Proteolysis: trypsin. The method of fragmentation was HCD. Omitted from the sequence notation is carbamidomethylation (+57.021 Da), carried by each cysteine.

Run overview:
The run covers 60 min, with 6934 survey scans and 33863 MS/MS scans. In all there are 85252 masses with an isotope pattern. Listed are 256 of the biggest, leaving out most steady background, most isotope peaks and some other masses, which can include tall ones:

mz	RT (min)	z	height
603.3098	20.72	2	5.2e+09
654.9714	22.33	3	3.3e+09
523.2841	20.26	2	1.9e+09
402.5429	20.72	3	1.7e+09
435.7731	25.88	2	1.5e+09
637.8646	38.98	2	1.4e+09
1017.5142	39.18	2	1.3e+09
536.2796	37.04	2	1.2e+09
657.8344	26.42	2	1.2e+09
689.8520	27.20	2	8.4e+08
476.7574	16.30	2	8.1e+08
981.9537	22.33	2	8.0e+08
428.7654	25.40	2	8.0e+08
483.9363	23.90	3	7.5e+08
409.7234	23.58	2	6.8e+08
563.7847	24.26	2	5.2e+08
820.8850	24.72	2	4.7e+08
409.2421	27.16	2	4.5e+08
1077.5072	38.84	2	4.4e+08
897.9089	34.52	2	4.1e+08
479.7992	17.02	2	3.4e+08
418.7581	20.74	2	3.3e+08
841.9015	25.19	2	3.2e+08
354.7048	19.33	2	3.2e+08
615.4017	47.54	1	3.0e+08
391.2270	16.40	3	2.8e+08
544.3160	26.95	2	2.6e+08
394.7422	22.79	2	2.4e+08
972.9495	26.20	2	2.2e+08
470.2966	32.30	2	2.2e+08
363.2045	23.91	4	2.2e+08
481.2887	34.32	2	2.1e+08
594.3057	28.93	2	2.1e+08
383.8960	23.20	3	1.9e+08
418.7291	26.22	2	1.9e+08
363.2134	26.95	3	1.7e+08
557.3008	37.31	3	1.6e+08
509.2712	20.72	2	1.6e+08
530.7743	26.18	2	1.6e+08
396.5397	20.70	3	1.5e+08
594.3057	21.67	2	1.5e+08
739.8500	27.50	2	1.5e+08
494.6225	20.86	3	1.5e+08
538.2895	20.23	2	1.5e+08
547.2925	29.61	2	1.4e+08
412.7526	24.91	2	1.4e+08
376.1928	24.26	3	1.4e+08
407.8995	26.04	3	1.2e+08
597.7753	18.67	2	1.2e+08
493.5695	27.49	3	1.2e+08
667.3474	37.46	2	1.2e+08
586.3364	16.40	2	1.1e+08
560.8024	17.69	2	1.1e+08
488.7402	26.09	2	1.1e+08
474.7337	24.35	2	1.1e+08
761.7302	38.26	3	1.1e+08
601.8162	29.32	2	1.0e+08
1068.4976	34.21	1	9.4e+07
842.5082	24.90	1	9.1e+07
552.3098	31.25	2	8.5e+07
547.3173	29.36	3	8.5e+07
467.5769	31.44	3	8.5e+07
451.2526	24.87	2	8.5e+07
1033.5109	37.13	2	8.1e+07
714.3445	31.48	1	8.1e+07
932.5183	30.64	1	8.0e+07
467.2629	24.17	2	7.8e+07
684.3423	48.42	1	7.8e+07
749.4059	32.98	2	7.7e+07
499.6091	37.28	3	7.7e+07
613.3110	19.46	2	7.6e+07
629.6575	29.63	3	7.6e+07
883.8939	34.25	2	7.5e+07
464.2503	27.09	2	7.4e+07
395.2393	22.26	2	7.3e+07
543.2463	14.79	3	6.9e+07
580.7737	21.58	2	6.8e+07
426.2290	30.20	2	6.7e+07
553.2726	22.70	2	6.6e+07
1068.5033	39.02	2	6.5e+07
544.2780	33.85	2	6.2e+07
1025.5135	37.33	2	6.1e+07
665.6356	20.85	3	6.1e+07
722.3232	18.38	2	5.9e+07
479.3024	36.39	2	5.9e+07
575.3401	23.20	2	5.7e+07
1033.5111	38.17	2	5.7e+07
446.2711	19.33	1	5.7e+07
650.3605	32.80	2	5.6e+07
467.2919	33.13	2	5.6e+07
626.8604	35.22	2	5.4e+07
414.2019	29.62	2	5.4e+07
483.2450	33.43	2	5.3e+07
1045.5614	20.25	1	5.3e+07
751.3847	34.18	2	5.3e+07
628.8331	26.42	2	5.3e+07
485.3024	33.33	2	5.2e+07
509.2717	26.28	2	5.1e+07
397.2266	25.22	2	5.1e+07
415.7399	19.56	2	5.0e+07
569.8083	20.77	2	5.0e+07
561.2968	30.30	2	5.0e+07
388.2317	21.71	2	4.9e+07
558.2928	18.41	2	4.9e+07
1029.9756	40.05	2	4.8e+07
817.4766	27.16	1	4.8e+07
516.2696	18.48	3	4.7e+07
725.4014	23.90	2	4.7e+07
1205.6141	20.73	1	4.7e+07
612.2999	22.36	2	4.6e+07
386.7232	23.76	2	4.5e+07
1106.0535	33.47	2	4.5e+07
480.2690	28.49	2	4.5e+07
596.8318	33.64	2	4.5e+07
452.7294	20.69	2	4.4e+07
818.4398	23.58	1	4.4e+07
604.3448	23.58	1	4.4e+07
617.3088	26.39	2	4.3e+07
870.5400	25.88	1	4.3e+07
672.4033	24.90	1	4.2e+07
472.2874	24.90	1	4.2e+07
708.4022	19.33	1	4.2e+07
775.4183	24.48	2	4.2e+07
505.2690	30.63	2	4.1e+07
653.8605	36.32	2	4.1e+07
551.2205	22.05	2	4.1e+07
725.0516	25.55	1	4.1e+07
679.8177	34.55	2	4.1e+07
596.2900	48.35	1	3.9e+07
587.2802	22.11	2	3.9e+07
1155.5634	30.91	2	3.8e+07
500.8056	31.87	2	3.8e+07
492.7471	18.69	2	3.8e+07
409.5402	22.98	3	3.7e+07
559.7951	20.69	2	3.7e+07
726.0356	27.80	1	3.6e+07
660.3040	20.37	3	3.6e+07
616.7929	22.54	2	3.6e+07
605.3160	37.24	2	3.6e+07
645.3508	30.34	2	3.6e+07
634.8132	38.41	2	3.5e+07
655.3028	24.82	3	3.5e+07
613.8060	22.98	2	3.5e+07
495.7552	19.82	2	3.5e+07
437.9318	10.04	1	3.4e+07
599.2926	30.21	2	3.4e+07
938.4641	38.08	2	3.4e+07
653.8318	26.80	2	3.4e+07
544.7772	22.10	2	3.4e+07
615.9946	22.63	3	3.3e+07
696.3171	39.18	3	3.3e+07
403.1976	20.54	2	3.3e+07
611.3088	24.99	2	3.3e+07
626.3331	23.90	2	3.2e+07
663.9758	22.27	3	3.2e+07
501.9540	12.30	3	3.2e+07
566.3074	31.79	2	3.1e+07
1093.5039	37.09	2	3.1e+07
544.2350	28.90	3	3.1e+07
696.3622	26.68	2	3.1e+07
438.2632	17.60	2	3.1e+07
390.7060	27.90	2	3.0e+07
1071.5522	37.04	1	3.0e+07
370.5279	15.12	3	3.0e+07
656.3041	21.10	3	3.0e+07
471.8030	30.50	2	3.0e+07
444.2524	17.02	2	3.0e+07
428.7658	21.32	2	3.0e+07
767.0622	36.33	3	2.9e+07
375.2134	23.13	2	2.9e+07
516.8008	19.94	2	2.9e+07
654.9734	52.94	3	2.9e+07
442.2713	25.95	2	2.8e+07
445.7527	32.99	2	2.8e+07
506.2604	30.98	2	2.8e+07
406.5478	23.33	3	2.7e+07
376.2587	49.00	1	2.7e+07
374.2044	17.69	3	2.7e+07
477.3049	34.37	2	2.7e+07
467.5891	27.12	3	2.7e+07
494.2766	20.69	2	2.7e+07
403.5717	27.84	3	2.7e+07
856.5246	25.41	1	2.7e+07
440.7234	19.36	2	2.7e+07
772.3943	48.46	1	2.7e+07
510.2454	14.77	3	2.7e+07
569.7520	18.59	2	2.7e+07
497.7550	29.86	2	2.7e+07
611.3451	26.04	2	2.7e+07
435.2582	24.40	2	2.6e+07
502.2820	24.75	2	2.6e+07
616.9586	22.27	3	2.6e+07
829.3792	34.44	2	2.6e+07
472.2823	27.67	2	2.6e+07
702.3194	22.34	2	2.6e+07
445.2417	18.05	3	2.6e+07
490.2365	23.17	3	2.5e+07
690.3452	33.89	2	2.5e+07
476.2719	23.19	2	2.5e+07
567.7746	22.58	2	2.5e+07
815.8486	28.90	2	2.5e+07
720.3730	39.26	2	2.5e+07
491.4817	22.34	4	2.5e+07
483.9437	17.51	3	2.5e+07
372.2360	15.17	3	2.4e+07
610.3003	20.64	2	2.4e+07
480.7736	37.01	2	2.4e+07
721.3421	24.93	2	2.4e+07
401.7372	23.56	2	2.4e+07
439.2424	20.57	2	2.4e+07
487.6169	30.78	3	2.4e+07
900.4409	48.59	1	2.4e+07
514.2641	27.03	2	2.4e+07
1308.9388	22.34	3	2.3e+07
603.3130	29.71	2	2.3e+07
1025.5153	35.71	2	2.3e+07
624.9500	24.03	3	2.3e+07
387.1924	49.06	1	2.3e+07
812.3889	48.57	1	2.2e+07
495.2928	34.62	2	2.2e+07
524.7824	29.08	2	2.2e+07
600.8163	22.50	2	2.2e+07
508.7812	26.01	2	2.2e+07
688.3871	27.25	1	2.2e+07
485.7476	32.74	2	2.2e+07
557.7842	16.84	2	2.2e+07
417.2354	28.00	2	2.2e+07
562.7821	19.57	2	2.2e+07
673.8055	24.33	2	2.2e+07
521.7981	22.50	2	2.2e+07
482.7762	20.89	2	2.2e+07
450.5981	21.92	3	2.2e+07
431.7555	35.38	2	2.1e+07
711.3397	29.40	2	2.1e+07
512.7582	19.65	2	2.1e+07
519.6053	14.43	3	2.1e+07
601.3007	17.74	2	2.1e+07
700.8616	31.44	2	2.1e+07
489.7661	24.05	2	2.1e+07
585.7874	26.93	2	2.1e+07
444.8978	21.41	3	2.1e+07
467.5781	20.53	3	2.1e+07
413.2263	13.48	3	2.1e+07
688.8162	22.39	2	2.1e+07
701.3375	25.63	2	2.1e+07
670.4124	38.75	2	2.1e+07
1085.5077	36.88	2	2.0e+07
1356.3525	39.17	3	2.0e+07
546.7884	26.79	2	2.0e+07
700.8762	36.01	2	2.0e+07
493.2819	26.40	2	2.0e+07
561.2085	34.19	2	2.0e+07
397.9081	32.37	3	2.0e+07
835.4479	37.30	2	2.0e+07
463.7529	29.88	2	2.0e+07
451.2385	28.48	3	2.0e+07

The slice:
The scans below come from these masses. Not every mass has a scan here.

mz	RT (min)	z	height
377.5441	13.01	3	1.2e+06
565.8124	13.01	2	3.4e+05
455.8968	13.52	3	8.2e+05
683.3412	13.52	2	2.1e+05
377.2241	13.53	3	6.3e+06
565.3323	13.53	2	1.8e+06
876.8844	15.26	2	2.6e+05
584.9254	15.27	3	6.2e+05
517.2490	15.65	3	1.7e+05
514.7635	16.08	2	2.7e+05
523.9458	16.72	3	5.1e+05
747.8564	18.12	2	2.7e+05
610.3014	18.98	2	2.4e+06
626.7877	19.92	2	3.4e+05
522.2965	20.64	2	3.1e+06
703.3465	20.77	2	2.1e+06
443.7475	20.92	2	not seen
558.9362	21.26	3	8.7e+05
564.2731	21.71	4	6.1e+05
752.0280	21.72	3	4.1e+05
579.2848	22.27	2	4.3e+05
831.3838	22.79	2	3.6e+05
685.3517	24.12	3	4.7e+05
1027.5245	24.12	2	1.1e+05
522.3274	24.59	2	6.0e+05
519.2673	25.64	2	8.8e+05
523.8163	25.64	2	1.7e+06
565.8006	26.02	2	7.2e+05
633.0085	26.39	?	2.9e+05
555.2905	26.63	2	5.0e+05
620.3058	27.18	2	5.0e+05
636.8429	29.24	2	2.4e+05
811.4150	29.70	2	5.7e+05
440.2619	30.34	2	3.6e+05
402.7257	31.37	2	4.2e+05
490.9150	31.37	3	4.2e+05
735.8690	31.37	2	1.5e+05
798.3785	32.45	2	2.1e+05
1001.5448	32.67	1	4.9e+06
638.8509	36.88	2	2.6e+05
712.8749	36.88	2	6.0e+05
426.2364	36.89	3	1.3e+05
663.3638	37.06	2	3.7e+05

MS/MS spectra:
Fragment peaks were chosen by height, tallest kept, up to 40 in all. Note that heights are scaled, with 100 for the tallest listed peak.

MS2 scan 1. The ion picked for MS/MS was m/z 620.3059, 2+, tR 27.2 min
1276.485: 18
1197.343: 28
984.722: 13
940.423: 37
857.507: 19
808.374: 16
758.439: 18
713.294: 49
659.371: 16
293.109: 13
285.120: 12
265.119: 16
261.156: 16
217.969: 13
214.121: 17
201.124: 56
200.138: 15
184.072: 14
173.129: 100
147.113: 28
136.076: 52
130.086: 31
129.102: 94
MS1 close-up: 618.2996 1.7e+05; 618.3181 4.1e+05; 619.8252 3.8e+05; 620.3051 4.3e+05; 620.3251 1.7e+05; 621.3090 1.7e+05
Peak identities: a2 = 173.129, y1-H2O = 129.102, b2 = 201.124, imm. Y = 136.076, y5 = 713.294, y7 = 940.423, y1-NH3 = 130.086, y1 = 147.113, VN internal = 214.121, y2 = 261.156, y6-H2O = 808.374
Assignment: SIVNIYECNK (good)

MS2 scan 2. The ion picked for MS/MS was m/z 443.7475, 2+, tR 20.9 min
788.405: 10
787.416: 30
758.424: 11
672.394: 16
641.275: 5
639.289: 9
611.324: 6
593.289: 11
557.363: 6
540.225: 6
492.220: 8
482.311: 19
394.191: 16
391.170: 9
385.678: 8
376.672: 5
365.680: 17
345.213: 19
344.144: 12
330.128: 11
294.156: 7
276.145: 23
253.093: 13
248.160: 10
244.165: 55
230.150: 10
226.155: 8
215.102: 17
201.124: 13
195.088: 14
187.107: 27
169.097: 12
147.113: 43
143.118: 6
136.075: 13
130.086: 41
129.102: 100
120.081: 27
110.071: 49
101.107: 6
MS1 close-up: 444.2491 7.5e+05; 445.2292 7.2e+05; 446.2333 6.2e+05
Peak identities: y1-H2O = 129.102, y2 = 244.165, y1 = 147.113, y1-NH3 = 130.086, y7 = 787.416, a2 = 187.107, y3 = 345.213, b2 = 215.102, y6 = 672.394, DDI internal = 344.144, b3 = 330.128, y2-H2O = 226.155, imm. K = 101.107, y5 = 557.363
Assignment: VDDIVTPK (firm)

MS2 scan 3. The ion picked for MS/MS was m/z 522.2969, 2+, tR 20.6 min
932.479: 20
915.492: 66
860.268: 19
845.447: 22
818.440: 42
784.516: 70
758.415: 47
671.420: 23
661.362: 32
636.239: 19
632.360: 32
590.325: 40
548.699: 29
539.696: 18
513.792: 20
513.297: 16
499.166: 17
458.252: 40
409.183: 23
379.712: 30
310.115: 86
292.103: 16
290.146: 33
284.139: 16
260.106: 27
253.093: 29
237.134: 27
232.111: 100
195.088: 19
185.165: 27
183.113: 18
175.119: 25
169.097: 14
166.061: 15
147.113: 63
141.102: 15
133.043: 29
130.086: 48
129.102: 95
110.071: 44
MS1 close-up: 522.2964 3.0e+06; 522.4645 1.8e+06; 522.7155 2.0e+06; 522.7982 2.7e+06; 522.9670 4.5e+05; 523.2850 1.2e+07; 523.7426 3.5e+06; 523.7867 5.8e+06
Peak identities: y1-H2O = 129.102, y8 = 915.492, y1 = 147.113, y1-NH3 = 130.086, y7 = 818.440, y8^2 = 458.252, y6 = 632.360, y4-NH3^2 = 237.134, precursor-H2O^2 = 513.297
Assignment: KPWAAETIK (firm)
Likely also present: LSSPATLNSR, 2+, precursor 523.29. Ions: y1 = 175.119, y5 = 590.325, y6 = 661.362, y7 = 758.415, y8 = 845.447, y9 = 932.479

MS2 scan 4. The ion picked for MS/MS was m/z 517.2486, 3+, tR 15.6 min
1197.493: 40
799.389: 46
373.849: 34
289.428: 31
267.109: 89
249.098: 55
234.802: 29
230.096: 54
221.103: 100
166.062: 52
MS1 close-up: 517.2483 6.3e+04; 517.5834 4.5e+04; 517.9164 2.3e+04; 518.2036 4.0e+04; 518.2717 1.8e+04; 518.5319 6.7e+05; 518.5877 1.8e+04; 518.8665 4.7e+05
Peak identities: b2 = 267.109, b2-H2O = 249.098, y7 = 799.389
Assignment: EHPCKVVDYSTSK (tentative)

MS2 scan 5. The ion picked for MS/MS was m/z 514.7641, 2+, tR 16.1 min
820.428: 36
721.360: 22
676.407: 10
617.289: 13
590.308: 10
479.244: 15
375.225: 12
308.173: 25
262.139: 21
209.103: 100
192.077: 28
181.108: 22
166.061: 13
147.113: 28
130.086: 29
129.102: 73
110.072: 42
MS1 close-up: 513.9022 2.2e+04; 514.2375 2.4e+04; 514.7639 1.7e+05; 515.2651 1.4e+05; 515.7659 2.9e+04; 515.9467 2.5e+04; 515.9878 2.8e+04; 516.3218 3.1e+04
Peak identities: b2 = 209.103, y1-H2O = 129.102, imm. H = 110.072, y7 = 820.428, y1-NH3 = 130.086, y1 = 147.113, b3 = 308.173, a2 = 181.108, y6 = 721.360, y2 = 262.139, y8^2 = 479.244, y3 = 375.225, y5 = 590.308
Assignment: AHVMNTIDK (firm)

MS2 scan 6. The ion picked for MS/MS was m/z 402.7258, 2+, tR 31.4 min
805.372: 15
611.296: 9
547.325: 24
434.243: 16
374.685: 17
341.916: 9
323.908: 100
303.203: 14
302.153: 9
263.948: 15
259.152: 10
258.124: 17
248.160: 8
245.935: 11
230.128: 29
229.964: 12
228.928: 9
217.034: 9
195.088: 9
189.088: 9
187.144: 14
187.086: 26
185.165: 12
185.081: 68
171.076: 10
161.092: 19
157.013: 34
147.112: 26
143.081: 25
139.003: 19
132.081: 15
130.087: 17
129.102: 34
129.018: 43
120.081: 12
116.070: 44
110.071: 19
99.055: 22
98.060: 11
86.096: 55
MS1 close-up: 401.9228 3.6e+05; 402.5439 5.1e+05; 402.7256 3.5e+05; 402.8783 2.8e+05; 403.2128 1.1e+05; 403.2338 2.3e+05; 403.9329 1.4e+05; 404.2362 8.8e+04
Peak identities: imm. L/I = 86.096, y1-H2O = 129.102, a2 = 230.128, y1 = 147.112, y5 = 547.325, b2 = 258.124, y1-NH3 = 130.087, y4 = 434.243, y3 = 303.203, IMG internal = 302.153
Assignment: AWIMGVK (firm)

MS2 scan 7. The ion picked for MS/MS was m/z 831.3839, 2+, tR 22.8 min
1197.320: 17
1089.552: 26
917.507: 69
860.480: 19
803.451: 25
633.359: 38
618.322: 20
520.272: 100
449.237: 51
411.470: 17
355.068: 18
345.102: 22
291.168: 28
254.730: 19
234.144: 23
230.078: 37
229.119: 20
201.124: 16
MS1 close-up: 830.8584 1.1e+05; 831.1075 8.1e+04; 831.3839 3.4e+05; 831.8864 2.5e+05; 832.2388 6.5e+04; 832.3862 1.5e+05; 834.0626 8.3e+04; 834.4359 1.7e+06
Peak identities: y6 = 520.272, y11 = 917.507, y5 = 449.237, y7 = 633.359, DN internal = 230.078, y3 = 291.168, y13 = 1089.552, y9 = 803.451, y2 = 234.144, DND internal = 345.102, b2 = 229.119, y10 = 860.480, a2 = 201.124
Assignment: IDNDDGDGGGLIAGTGSK (firm)

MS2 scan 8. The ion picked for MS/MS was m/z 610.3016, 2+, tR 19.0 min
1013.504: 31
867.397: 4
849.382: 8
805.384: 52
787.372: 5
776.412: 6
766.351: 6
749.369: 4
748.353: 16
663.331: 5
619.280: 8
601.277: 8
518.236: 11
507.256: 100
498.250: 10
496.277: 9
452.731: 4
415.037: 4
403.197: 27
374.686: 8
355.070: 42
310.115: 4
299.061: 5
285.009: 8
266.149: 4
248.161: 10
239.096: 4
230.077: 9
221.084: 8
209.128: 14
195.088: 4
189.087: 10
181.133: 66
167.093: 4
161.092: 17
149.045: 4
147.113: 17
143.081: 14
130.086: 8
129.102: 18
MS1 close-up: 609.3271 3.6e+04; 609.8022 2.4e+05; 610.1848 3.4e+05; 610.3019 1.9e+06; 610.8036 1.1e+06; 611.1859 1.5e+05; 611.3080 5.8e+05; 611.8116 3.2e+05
Peak identities: y1-H2O = 129.102, y1 = 147.113, b2 = 230.077, y1-NH3 = 130.086, precursor-NH3^2 = 601.277, y7 = 776.412, y6 = 663.331
Assignment: DNNVIVSDTNK selected as M+1 (tentative)

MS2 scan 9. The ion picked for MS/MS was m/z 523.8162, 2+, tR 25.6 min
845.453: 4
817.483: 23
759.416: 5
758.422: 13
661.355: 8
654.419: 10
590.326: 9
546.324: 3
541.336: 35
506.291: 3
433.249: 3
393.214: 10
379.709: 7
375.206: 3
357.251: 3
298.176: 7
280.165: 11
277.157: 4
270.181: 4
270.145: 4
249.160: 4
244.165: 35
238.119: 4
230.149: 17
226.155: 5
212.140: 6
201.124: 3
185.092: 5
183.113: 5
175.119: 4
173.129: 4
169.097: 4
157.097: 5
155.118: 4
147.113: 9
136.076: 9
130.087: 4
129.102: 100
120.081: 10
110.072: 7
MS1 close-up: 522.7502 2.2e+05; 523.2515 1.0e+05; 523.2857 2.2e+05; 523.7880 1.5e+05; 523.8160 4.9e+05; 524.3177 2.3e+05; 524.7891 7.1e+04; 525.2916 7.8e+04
Peak identities: y1-H2O = 129.102, y2 = 244.165, y5 = 541.336, y7 = 817.483, b2 = 230.149, IPS-H2O internal = 280.165, y6 = 654.419, b3 = 393.214, y1 = 147.113, imm. Y = 136.076, IPS internal = 298.176, b2-H2O = 212.140, PS internal = 185.092, SL-H2O internal = 183.113, y2-H2O = 226.155, PS-CO internal = 157.097, YI-CO internal = 249.160, y1-NH3 = 130.087, YI internal = 277.157, SL-CO internal = 173.129, y3 = 357.251, SL internal = 201.124, b3-H2O = 375.206
Assignment: TKYIPSLPK (firm)

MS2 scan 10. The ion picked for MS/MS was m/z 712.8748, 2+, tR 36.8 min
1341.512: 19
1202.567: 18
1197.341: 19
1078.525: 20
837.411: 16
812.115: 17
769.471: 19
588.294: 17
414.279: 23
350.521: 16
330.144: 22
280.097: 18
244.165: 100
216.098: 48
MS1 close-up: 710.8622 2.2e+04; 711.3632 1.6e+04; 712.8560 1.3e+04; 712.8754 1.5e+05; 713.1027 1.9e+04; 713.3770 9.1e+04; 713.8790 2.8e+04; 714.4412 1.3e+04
Peak identities: y2 = 244.165, b2 = 216.098, y4 = 414.279, b3 = 330.144, y7 = 769.471
Assignment: TNNYYEILGIPK (good)

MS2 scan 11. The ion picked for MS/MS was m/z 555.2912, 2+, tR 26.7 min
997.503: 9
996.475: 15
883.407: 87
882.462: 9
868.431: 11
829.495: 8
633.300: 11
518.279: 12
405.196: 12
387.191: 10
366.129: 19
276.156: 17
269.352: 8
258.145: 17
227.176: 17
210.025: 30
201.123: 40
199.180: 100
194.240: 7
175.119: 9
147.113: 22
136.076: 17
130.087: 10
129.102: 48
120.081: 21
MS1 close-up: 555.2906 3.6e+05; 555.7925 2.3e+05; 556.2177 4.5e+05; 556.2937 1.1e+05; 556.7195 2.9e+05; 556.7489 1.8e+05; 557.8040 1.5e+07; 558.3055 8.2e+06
Peak identities: a2 = 199.180, y7 = 883.407, y1-H2O = 129.102, IS internal = 201.123, y1 = 147.113, SYD internal = 366.129, y2-H2O = 258.145, imm. Y = 136.076, b2 = 227.176, y2 = 276.156, y8 = 996.475, y3 = 405.196, y4 = 518.279, y5 = 633.300, y3-H2O = 387.191, y1-NH3 = 130.087
Assignment: IISYDLEEK (firm)

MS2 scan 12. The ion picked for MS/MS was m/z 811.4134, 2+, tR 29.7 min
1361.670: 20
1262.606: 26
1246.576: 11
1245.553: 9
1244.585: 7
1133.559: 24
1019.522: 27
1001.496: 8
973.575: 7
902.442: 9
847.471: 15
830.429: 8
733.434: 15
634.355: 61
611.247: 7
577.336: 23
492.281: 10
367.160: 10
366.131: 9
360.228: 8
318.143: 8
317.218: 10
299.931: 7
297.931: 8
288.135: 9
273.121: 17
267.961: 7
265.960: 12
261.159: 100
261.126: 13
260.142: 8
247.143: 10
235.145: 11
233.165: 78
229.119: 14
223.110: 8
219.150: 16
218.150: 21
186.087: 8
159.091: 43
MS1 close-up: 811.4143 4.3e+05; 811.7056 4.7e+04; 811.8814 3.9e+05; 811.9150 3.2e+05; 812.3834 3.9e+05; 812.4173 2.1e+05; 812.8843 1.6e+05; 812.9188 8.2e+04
Peak identities: b2 = 261.159, a2 = 233.165, y6 = 634.355, y10 = 1019.522, y12 = 1262.606, y11 = 1133.559, y5 = 577.336, y2 = 218.150, y13 = 1361.670, FV-CO internal = 219.150, y7 = 733.434, y8 = 847.471, VE internal = 229.119, PY internal = 261.126, FV internal = 247.143, y3 = 317.218, b3 = 360.228, y10-H2O = 1001.496, GPY internal = 318.143, y12-H2O = 1244.585
Assignment: IFVENGDNVGPYVAK (firm)

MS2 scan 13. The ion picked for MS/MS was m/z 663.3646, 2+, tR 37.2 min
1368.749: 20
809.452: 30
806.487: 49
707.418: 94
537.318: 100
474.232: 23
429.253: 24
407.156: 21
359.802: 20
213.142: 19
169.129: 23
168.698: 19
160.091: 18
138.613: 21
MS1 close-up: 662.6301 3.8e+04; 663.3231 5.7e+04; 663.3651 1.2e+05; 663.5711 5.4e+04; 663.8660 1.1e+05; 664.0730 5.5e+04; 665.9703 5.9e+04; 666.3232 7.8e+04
Peak identities: y5 = 537.318, y7 = 707.418, y8 = 806.487, b4 = 407.156
Assignment: GSFDLVGIPPAPR (good)

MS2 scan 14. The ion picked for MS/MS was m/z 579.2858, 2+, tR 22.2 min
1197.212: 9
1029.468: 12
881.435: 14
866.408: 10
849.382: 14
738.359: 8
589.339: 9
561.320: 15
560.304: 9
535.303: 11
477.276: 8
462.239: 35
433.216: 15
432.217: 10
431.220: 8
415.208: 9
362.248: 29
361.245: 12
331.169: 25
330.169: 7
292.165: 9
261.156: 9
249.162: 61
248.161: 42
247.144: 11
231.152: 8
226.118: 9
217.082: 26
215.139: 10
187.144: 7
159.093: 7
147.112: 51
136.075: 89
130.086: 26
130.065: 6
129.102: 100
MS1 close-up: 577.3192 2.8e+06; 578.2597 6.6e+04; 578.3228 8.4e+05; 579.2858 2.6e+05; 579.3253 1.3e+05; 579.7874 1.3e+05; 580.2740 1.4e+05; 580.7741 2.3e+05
Peak identities: y1-H2O = 129.102, imm. Y = 136.075, y1 = 147.112, y4 = 462.239, y1-NH3 = 130.086, y7-NH3 = 849.382, y8 = 1029.468, y7 = 866.408, b2 = 292.165, y6 = 738.359
Assignment: KYQFEPSMK (firm)

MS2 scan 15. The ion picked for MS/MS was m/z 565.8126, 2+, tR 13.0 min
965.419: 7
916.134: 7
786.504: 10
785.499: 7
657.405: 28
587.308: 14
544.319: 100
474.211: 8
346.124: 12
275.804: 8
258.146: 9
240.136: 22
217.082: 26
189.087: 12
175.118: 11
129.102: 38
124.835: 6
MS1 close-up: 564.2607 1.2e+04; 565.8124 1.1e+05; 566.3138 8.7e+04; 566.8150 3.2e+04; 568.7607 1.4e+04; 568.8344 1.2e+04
Peak identities: y5 = 544.319, y6 = 657.405, b2 = 217.082, EK-H2O internal = 240.136, b5 = 587.308, b3 = 346.124, a2 = 189.087, y1 = 175.118, EK internal = 258.146, y7 = 785.499
Assignment: SEEKLPGSKR (firm)

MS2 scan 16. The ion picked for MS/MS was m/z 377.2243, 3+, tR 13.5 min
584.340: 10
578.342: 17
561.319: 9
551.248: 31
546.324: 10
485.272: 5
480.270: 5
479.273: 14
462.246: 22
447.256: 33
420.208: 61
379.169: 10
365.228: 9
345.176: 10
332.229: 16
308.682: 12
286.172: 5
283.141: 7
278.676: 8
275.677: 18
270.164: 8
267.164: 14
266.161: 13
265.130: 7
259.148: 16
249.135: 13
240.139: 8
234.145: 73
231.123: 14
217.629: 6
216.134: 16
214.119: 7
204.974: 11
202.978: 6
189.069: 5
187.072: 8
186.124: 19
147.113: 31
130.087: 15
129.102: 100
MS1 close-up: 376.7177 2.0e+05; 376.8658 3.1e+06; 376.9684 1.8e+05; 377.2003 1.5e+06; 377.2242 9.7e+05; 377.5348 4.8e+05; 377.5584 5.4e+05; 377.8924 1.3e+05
Peak identities: y1-H2O = 129.102, y4 = 447.256, y1 = 147.113, y3 = 332.229, y1-NH3 = 130.087, b5 = 584.340, y5 = 546.324, b4 = 485.272
Assignment: LKENVVDGKK (firm)
Likely also present: KHVNVMGESK, 3+, precursor 376.87. Ions: y2 = 234.145, b2 = 266.161, b3 = 365.228, y4 = 420.208, b4 = 479.273, y5 = 551.248, b5 = 578.342

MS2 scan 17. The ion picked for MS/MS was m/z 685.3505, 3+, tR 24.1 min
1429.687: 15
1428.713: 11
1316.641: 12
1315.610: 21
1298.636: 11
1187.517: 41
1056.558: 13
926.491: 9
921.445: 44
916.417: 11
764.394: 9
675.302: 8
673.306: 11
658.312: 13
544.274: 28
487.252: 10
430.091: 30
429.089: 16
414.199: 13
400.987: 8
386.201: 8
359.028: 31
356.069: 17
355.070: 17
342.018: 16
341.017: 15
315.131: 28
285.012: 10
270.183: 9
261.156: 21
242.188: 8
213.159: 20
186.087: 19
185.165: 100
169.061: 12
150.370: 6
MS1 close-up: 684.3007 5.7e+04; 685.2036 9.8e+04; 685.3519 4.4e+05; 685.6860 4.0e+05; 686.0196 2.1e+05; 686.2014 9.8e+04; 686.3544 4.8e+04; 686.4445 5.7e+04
Peak identities: a2 = 185.165, y17^2 = 921.445, y11 = 1187.517, GQE internal = 315.131, y5 = 544.274, y12 = 1315.610, y2 = 261.156, b2 = 213.159, GQ internal = 186.087, y12^2 = 658.312, GQEV internal = 414.199, y13 = 1428.713, y6 = 673.306, y8 = 916.417, y4 = 487.252, b3 = 270.183, y14^2 = 764.394, a3 = 242.188
Assignment: VIGQEVIKGDVNEEGPENK (firm)

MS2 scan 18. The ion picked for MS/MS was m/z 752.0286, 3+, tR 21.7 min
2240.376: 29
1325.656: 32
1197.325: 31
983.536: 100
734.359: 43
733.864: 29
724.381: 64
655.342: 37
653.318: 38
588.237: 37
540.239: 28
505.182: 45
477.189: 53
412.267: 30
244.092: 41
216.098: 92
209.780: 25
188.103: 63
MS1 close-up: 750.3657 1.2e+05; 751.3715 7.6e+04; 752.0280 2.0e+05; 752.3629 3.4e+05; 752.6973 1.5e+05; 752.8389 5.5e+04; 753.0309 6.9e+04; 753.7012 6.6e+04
Peak identities: y8 = 983.536, b2 = 216.098, a2 = 188.103, NE internal = 244.092, y5 = 655.342, y11 = 1325.656, y3 = 412.267, b5-NH3 = 540.239
Assignment: NTNNINEEDNITNLENHKK (good)

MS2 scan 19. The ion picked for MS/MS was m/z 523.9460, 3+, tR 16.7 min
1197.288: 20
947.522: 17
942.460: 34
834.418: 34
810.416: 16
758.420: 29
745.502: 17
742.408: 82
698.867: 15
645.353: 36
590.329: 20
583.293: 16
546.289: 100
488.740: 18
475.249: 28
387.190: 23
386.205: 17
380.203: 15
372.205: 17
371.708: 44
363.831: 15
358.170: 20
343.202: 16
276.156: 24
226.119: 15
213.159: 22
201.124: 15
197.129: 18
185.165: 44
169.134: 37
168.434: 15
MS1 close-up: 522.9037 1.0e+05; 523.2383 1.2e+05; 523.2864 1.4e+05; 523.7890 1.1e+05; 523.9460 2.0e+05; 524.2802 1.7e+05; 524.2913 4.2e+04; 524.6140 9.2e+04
Peak identities: y5 = 546.289, y7 = 742.408, y7^2 = 371.708, PV-CO internal = 169.134, y6 = 645.353, y4 = 475.249, y2 = 276.156, y3-NH3 = 387.190, KND internal = 358.170, PV internal = 197.129, y3-H2O = 386.205, b5-NH3 = 583.293, b7-H2O = 810.416, b2-NH3 = 226.119
Assignment: NKKNDLDPVAAQEK (good)

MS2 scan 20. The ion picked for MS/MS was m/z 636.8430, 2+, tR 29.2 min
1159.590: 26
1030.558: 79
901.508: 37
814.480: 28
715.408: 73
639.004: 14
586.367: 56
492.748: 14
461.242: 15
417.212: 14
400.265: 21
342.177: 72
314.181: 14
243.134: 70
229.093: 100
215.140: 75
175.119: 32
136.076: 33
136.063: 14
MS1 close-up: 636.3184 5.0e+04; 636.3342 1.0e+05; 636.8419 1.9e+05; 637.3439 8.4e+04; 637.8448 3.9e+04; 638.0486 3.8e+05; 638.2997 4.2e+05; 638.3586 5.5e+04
Peak identities: y9 = 1030.558, a2 = 215.140, y6 = 715.408, b2 = 243.134, y5 = 586.367, y8 = 901.508, y1 = 175.119, y7 = 814.480, y10 = 1159.590
Assignment: IEESVEGLQIR (firm)

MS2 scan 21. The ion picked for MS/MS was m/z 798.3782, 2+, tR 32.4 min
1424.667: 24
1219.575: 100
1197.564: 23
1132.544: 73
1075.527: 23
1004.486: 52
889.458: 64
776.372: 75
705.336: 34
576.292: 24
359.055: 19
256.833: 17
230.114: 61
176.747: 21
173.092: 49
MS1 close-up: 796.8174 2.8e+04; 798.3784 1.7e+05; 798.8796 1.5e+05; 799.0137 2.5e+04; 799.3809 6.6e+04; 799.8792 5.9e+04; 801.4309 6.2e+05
Peak identities: y11 = 1219.575, y6 = 776.372, y10 = 1132.544, y7 = 889.458, b3 = 230.114, y8 = 1004.486, b2 = 173.092, y5 = 705.336, y4 = 576.292, y9 = 1075.527
Assignment: TAGFSGADIAELCQR (tentative); TAGFSGADLAELCQR (tentative)

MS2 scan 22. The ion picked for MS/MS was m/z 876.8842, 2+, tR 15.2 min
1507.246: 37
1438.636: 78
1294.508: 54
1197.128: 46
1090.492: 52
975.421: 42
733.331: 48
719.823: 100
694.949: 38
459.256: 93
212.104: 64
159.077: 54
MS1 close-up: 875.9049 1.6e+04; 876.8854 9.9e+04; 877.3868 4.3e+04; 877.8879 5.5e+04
Peak identities: y12^2 = 719.823, y4 = 459.256, y12 = 1438.636, PN internal = 212.104, b11 = 1294.508, a2 = 159.077, y9 = 1090.492, y6 = 733.331
Assignment: DAQPNHDLENCPNTK (good)

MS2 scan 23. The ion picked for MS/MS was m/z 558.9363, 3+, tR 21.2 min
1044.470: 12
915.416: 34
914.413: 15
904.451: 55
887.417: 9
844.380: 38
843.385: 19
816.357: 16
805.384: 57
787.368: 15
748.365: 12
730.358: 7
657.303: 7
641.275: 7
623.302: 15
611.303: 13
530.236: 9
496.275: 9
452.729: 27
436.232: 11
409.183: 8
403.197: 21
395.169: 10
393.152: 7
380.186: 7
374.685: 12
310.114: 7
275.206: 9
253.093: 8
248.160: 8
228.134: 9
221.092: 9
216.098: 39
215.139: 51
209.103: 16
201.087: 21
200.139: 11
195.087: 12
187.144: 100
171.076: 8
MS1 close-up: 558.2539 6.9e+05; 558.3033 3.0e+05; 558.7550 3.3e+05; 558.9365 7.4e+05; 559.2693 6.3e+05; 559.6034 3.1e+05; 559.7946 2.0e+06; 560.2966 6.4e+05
Peak identities: b2 = 216.098, y13^2 = 787.368, y2 = 275.206, y12^2 = 730.358
Assignment: TNINMDDTHMNIKK (tentative)

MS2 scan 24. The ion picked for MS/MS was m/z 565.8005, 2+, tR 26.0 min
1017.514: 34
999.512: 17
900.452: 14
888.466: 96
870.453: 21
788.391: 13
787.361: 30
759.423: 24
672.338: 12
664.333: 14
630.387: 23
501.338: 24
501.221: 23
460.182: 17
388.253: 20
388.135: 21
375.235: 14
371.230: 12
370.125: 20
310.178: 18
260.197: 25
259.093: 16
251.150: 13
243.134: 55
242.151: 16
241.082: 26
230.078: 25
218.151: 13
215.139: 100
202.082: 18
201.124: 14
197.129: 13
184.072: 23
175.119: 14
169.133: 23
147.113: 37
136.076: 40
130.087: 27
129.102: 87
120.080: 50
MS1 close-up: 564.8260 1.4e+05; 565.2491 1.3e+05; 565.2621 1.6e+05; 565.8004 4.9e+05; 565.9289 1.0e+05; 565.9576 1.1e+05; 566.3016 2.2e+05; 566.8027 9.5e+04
Peak identities: a2 = 215.139, y7 = 888.466, y1-H2O = 129.102, b2 = 243.134, y1 = 147.113, y8 = 1017.514, y1-NH3 = 130.087, EE-H2O internal = 241.082, y2 = 260.197, y4 = 501.338, y6 = 759.423, y5 = 630.387, b4 = 501.221, EEE internal = 388.135, y7-H2O = 870.453, EEE-H2O internal = 370.125, y3 = 388.253, y8-H2O = 999.512, LQ internal = 242.151, EE internal = 259.093, y3-NH3 = 371.230
Assignment: IEEEELQLK (firm)

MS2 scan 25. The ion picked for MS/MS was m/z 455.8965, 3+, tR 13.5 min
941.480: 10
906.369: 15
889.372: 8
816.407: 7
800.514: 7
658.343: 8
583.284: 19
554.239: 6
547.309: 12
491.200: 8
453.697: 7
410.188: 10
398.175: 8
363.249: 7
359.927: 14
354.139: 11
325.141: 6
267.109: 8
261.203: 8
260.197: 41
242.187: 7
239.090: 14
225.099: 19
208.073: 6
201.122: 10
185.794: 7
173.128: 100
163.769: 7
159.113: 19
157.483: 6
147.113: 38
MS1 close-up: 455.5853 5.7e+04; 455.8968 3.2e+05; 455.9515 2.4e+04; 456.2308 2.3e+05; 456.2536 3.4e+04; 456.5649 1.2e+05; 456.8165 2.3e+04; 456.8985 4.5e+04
Peak identities: a2 = 173.128, y2 = 260.197, y1 = 147.113, y10^2 = 583.284, SH internal = 225.099, y5 = 547.309, SHE internal = 354.139, b7^2 = 410.188, b2 = 201.122, SHEH internal = 491.200, y6-NH3 = 658.343, HE internal = 267.109, y2-H2O = 242.187
Assignment: SISHEHQATDLK (good)

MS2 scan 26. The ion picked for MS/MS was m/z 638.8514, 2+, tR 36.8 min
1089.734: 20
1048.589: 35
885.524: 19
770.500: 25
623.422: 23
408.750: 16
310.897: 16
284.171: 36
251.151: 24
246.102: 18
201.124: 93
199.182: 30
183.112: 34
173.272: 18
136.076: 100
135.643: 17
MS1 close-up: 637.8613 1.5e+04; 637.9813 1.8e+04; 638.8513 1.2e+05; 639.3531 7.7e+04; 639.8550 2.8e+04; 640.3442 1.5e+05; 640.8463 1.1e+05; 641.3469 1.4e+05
Peak identities: imm. Y = 136.076, a2 = 201.124, y2 = 284.171, y8 = 1048.589, y6 = 770.500, LH internal = 251.151, y5 = 623.422, y7 = 885.524
Assignment: EVYDFILLHK (firm)

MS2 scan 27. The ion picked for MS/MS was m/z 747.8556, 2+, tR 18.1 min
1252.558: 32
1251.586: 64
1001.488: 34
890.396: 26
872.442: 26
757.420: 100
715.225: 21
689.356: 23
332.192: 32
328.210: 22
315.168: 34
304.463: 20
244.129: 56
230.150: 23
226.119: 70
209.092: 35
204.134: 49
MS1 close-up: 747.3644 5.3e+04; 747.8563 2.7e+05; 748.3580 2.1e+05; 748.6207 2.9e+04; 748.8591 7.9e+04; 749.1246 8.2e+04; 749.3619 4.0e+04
Peak identities: y7 = 757.420, b2-H2O = 226.119, y11 = 1251.586, b2 = 244.129, y2 = 204.134, y3-NH3 = 315.168, y9 = 1001.488, y3 = 332.192, y8 = 872.442
Assignment: DKSYEDPTNIQGK (firm)

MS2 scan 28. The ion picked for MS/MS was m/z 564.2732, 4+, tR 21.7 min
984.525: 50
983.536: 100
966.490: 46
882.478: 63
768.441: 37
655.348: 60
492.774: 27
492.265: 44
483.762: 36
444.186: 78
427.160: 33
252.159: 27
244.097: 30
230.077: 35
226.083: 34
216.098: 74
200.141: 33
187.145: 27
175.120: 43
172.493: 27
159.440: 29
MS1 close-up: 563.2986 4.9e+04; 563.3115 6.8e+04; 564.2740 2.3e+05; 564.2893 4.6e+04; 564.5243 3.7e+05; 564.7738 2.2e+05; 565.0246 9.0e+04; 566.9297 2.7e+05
Same neutral mass as scan 18, at another charge and at about the same time. The peaks in common include scan 18's b2, y5 and y8.
Peak identities: y8 = 983.536, b4 = 444.186, b2 = 216.098, y7 = 882.478, y5 = 655.348, y8-NH3 = 966.490, y8^2 = 492.265, y6 = 768.441, y8-NH3^2 = 483.762, DN internal = 230.077, b4-NH3 = 427.160
Assignment: NTNNINEEDNITNLENHKK (good)

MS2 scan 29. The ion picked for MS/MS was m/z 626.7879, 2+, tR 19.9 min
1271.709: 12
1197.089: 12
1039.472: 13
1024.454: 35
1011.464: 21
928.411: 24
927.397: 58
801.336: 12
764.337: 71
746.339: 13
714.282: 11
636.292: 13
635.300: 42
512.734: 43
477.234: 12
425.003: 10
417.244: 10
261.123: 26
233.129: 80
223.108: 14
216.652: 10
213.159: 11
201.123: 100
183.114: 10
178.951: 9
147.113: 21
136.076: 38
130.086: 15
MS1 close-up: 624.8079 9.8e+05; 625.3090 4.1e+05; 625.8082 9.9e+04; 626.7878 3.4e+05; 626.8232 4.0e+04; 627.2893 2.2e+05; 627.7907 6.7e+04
Peak identities: a2 = 201.123, PY-CO internal = 233.129, y7 = 764.337, y8 = 927.397, y9^2 = 512.734, y6 = 635.300, imm. Y = 136.076, y9 = 1024.454, PY internal = 261.123, y1 = 147.113, y1-NH3 = 130.086, y7-H2O = 746.339, y4 = 477.234
Assignment: DIPYEGTSNEK (firm)

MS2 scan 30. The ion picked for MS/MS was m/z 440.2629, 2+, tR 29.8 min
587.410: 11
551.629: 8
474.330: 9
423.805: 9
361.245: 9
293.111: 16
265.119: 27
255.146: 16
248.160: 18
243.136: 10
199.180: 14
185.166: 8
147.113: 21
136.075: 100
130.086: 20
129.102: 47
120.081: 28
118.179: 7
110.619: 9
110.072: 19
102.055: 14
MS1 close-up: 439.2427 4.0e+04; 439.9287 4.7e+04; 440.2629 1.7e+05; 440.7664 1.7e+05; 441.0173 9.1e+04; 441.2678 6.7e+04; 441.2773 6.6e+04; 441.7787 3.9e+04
Peak identities: imm. Y = 136.075, y1-H2O = 129.102, a2 = 265.119, y1 = 147.113, y1-NH3 = 130.086, y2 = 248.160, b2 = 293.111, imm. E = 102.055, y5 = 587.410, EI internal = 243.136, y3 = 361.245, y4 = 474.330
Assignment: YEILLTK (tentative); YELLITK (tentative)

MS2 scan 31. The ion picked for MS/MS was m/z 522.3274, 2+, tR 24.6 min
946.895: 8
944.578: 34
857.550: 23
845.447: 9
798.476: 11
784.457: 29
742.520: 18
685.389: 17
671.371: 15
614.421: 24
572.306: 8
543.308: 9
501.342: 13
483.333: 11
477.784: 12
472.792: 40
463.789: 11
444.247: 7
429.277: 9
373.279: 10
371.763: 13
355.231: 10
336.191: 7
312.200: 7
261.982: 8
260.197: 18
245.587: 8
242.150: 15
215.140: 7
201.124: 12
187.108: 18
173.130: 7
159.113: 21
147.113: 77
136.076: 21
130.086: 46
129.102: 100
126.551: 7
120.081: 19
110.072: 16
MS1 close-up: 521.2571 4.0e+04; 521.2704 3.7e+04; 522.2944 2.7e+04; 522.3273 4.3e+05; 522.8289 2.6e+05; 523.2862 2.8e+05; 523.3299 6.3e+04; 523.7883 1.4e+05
Peak identities: y1-H2O = 129.102, y1 = 147.113, y1-NH3 = 130.086, y8^2 = 472.792, y8 = 944.578, b7 = 784.457, y5 = 614.421, y7 = 857.550, a2 = 159.113, b2 = 187.108, y2 = 260.197, y6 = 742.520, b6 = 671.371, IQ internal = 242.150, y4 = 501.342, y6^2 = 371.763, y8-H2O^2 = 463.789, y3 = 373.279, b5 = 543.308, y7^2 = 429.277, SDKI internal = 444.247, b6^2 = 336.191
Assignment: VSDKIQLIK (firm)

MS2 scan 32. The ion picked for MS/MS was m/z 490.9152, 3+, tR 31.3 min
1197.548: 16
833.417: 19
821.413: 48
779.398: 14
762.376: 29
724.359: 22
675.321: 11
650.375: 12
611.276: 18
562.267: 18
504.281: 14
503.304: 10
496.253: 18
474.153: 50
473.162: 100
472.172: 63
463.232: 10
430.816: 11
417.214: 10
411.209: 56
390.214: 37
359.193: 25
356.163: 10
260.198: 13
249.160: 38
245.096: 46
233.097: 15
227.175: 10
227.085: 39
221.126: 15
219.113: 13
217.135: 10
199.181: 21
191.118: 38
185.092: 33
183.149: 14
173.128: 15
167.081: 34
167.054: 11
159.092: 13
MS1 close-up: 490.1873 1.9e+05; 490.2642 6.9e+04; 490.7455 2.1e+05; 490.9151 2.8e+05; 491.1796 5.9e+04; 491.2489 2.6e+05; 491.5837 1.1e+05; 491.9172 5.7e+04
Peak identities: y7^2 = 411.209, y7 = 821.413, y3 = 359.193, y6 = 724.359, y5 = 611.276, y4 = 496.253, a2 = 233.097, PIDH internal = 463.232, b3-H2O = 356.163
Assignment: EMILYPIDHPDK (good)

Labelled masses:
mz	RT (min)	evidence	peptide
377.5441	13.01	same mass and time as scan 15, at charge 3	SEEKLPGSKR
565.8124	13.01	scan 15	SEEKLPGSKR
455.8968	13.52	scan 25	SISHEHQATDLK
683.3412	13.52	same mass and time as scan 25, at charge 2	SISHEHQATDLK
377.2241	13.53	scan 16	LKENVVDGKK
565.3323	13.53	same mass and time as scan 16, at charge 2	LKENVVDGKK
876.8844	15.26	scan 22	DAQPNHDLENCPNTK
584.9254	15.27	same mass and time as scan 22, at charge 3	DAQPNHDLENCPNTK
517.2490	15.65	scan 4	EHPCKVVDYSTSK (uncertain)
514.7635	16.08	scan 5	AHVMNTIDK
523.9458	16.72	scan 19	NKKNDLDPVAAQEK
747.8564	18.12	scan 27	DKSYEDPTNIQGK
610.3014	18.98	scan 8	DNNVIVSDTNK selected as M+1 (uncertain)
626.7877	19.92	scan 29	DIPYEGTSNEK
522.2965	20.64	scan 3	KPWAAETIK
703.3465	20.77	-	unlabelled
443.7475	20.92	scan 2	VDDIVTPK
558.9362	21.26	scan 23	TNINMDDTHMNIKK (uncertain)
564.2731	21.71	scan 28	NTNNINEEDNITNLENHKK
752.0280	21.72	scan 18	NTNNINEEDNITNLENHKK
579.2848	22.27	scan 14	KYQFEPSMK
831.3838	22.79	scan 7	IDNDDGDGGGLIAGTGSK
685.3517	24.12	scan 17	VIGQEVIKGDVNEEGPENK
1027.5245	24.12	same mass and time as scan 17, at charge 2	VIGQEVIKGDVNEEGPENK
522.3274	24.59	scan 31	VSDKIQLIK
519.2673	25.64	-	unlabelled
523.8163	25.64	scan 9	TKYIPSLPK
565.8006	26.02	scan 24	IEEEELQLK
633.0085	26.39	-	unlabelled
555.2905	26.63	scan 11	IISYDLEEK
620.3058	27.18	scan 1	SIVNIYECNK
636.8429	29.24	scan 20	IEESVEGLQIR
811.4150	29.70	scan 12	IFVENGDNVGPYVAK
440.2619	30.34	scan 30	YEILLTK (I or L uncertain)
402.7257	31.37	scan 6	AWIMGVK
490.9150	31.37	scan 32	EMILYPIDHPDK
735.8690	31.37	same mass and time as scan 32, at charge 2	EMILYPIDHPDK
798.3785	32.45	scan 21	TAGFSGADIAELCQR (I or L uncertain)
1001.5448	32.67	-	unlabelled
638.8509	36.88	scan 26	EVYDFILLHK
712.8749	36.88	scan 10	TNNYYEILGIPK
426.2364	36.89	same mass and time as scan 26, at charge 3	EVYDFILLHK
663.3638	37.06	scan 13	GSFDLVGIPPAPR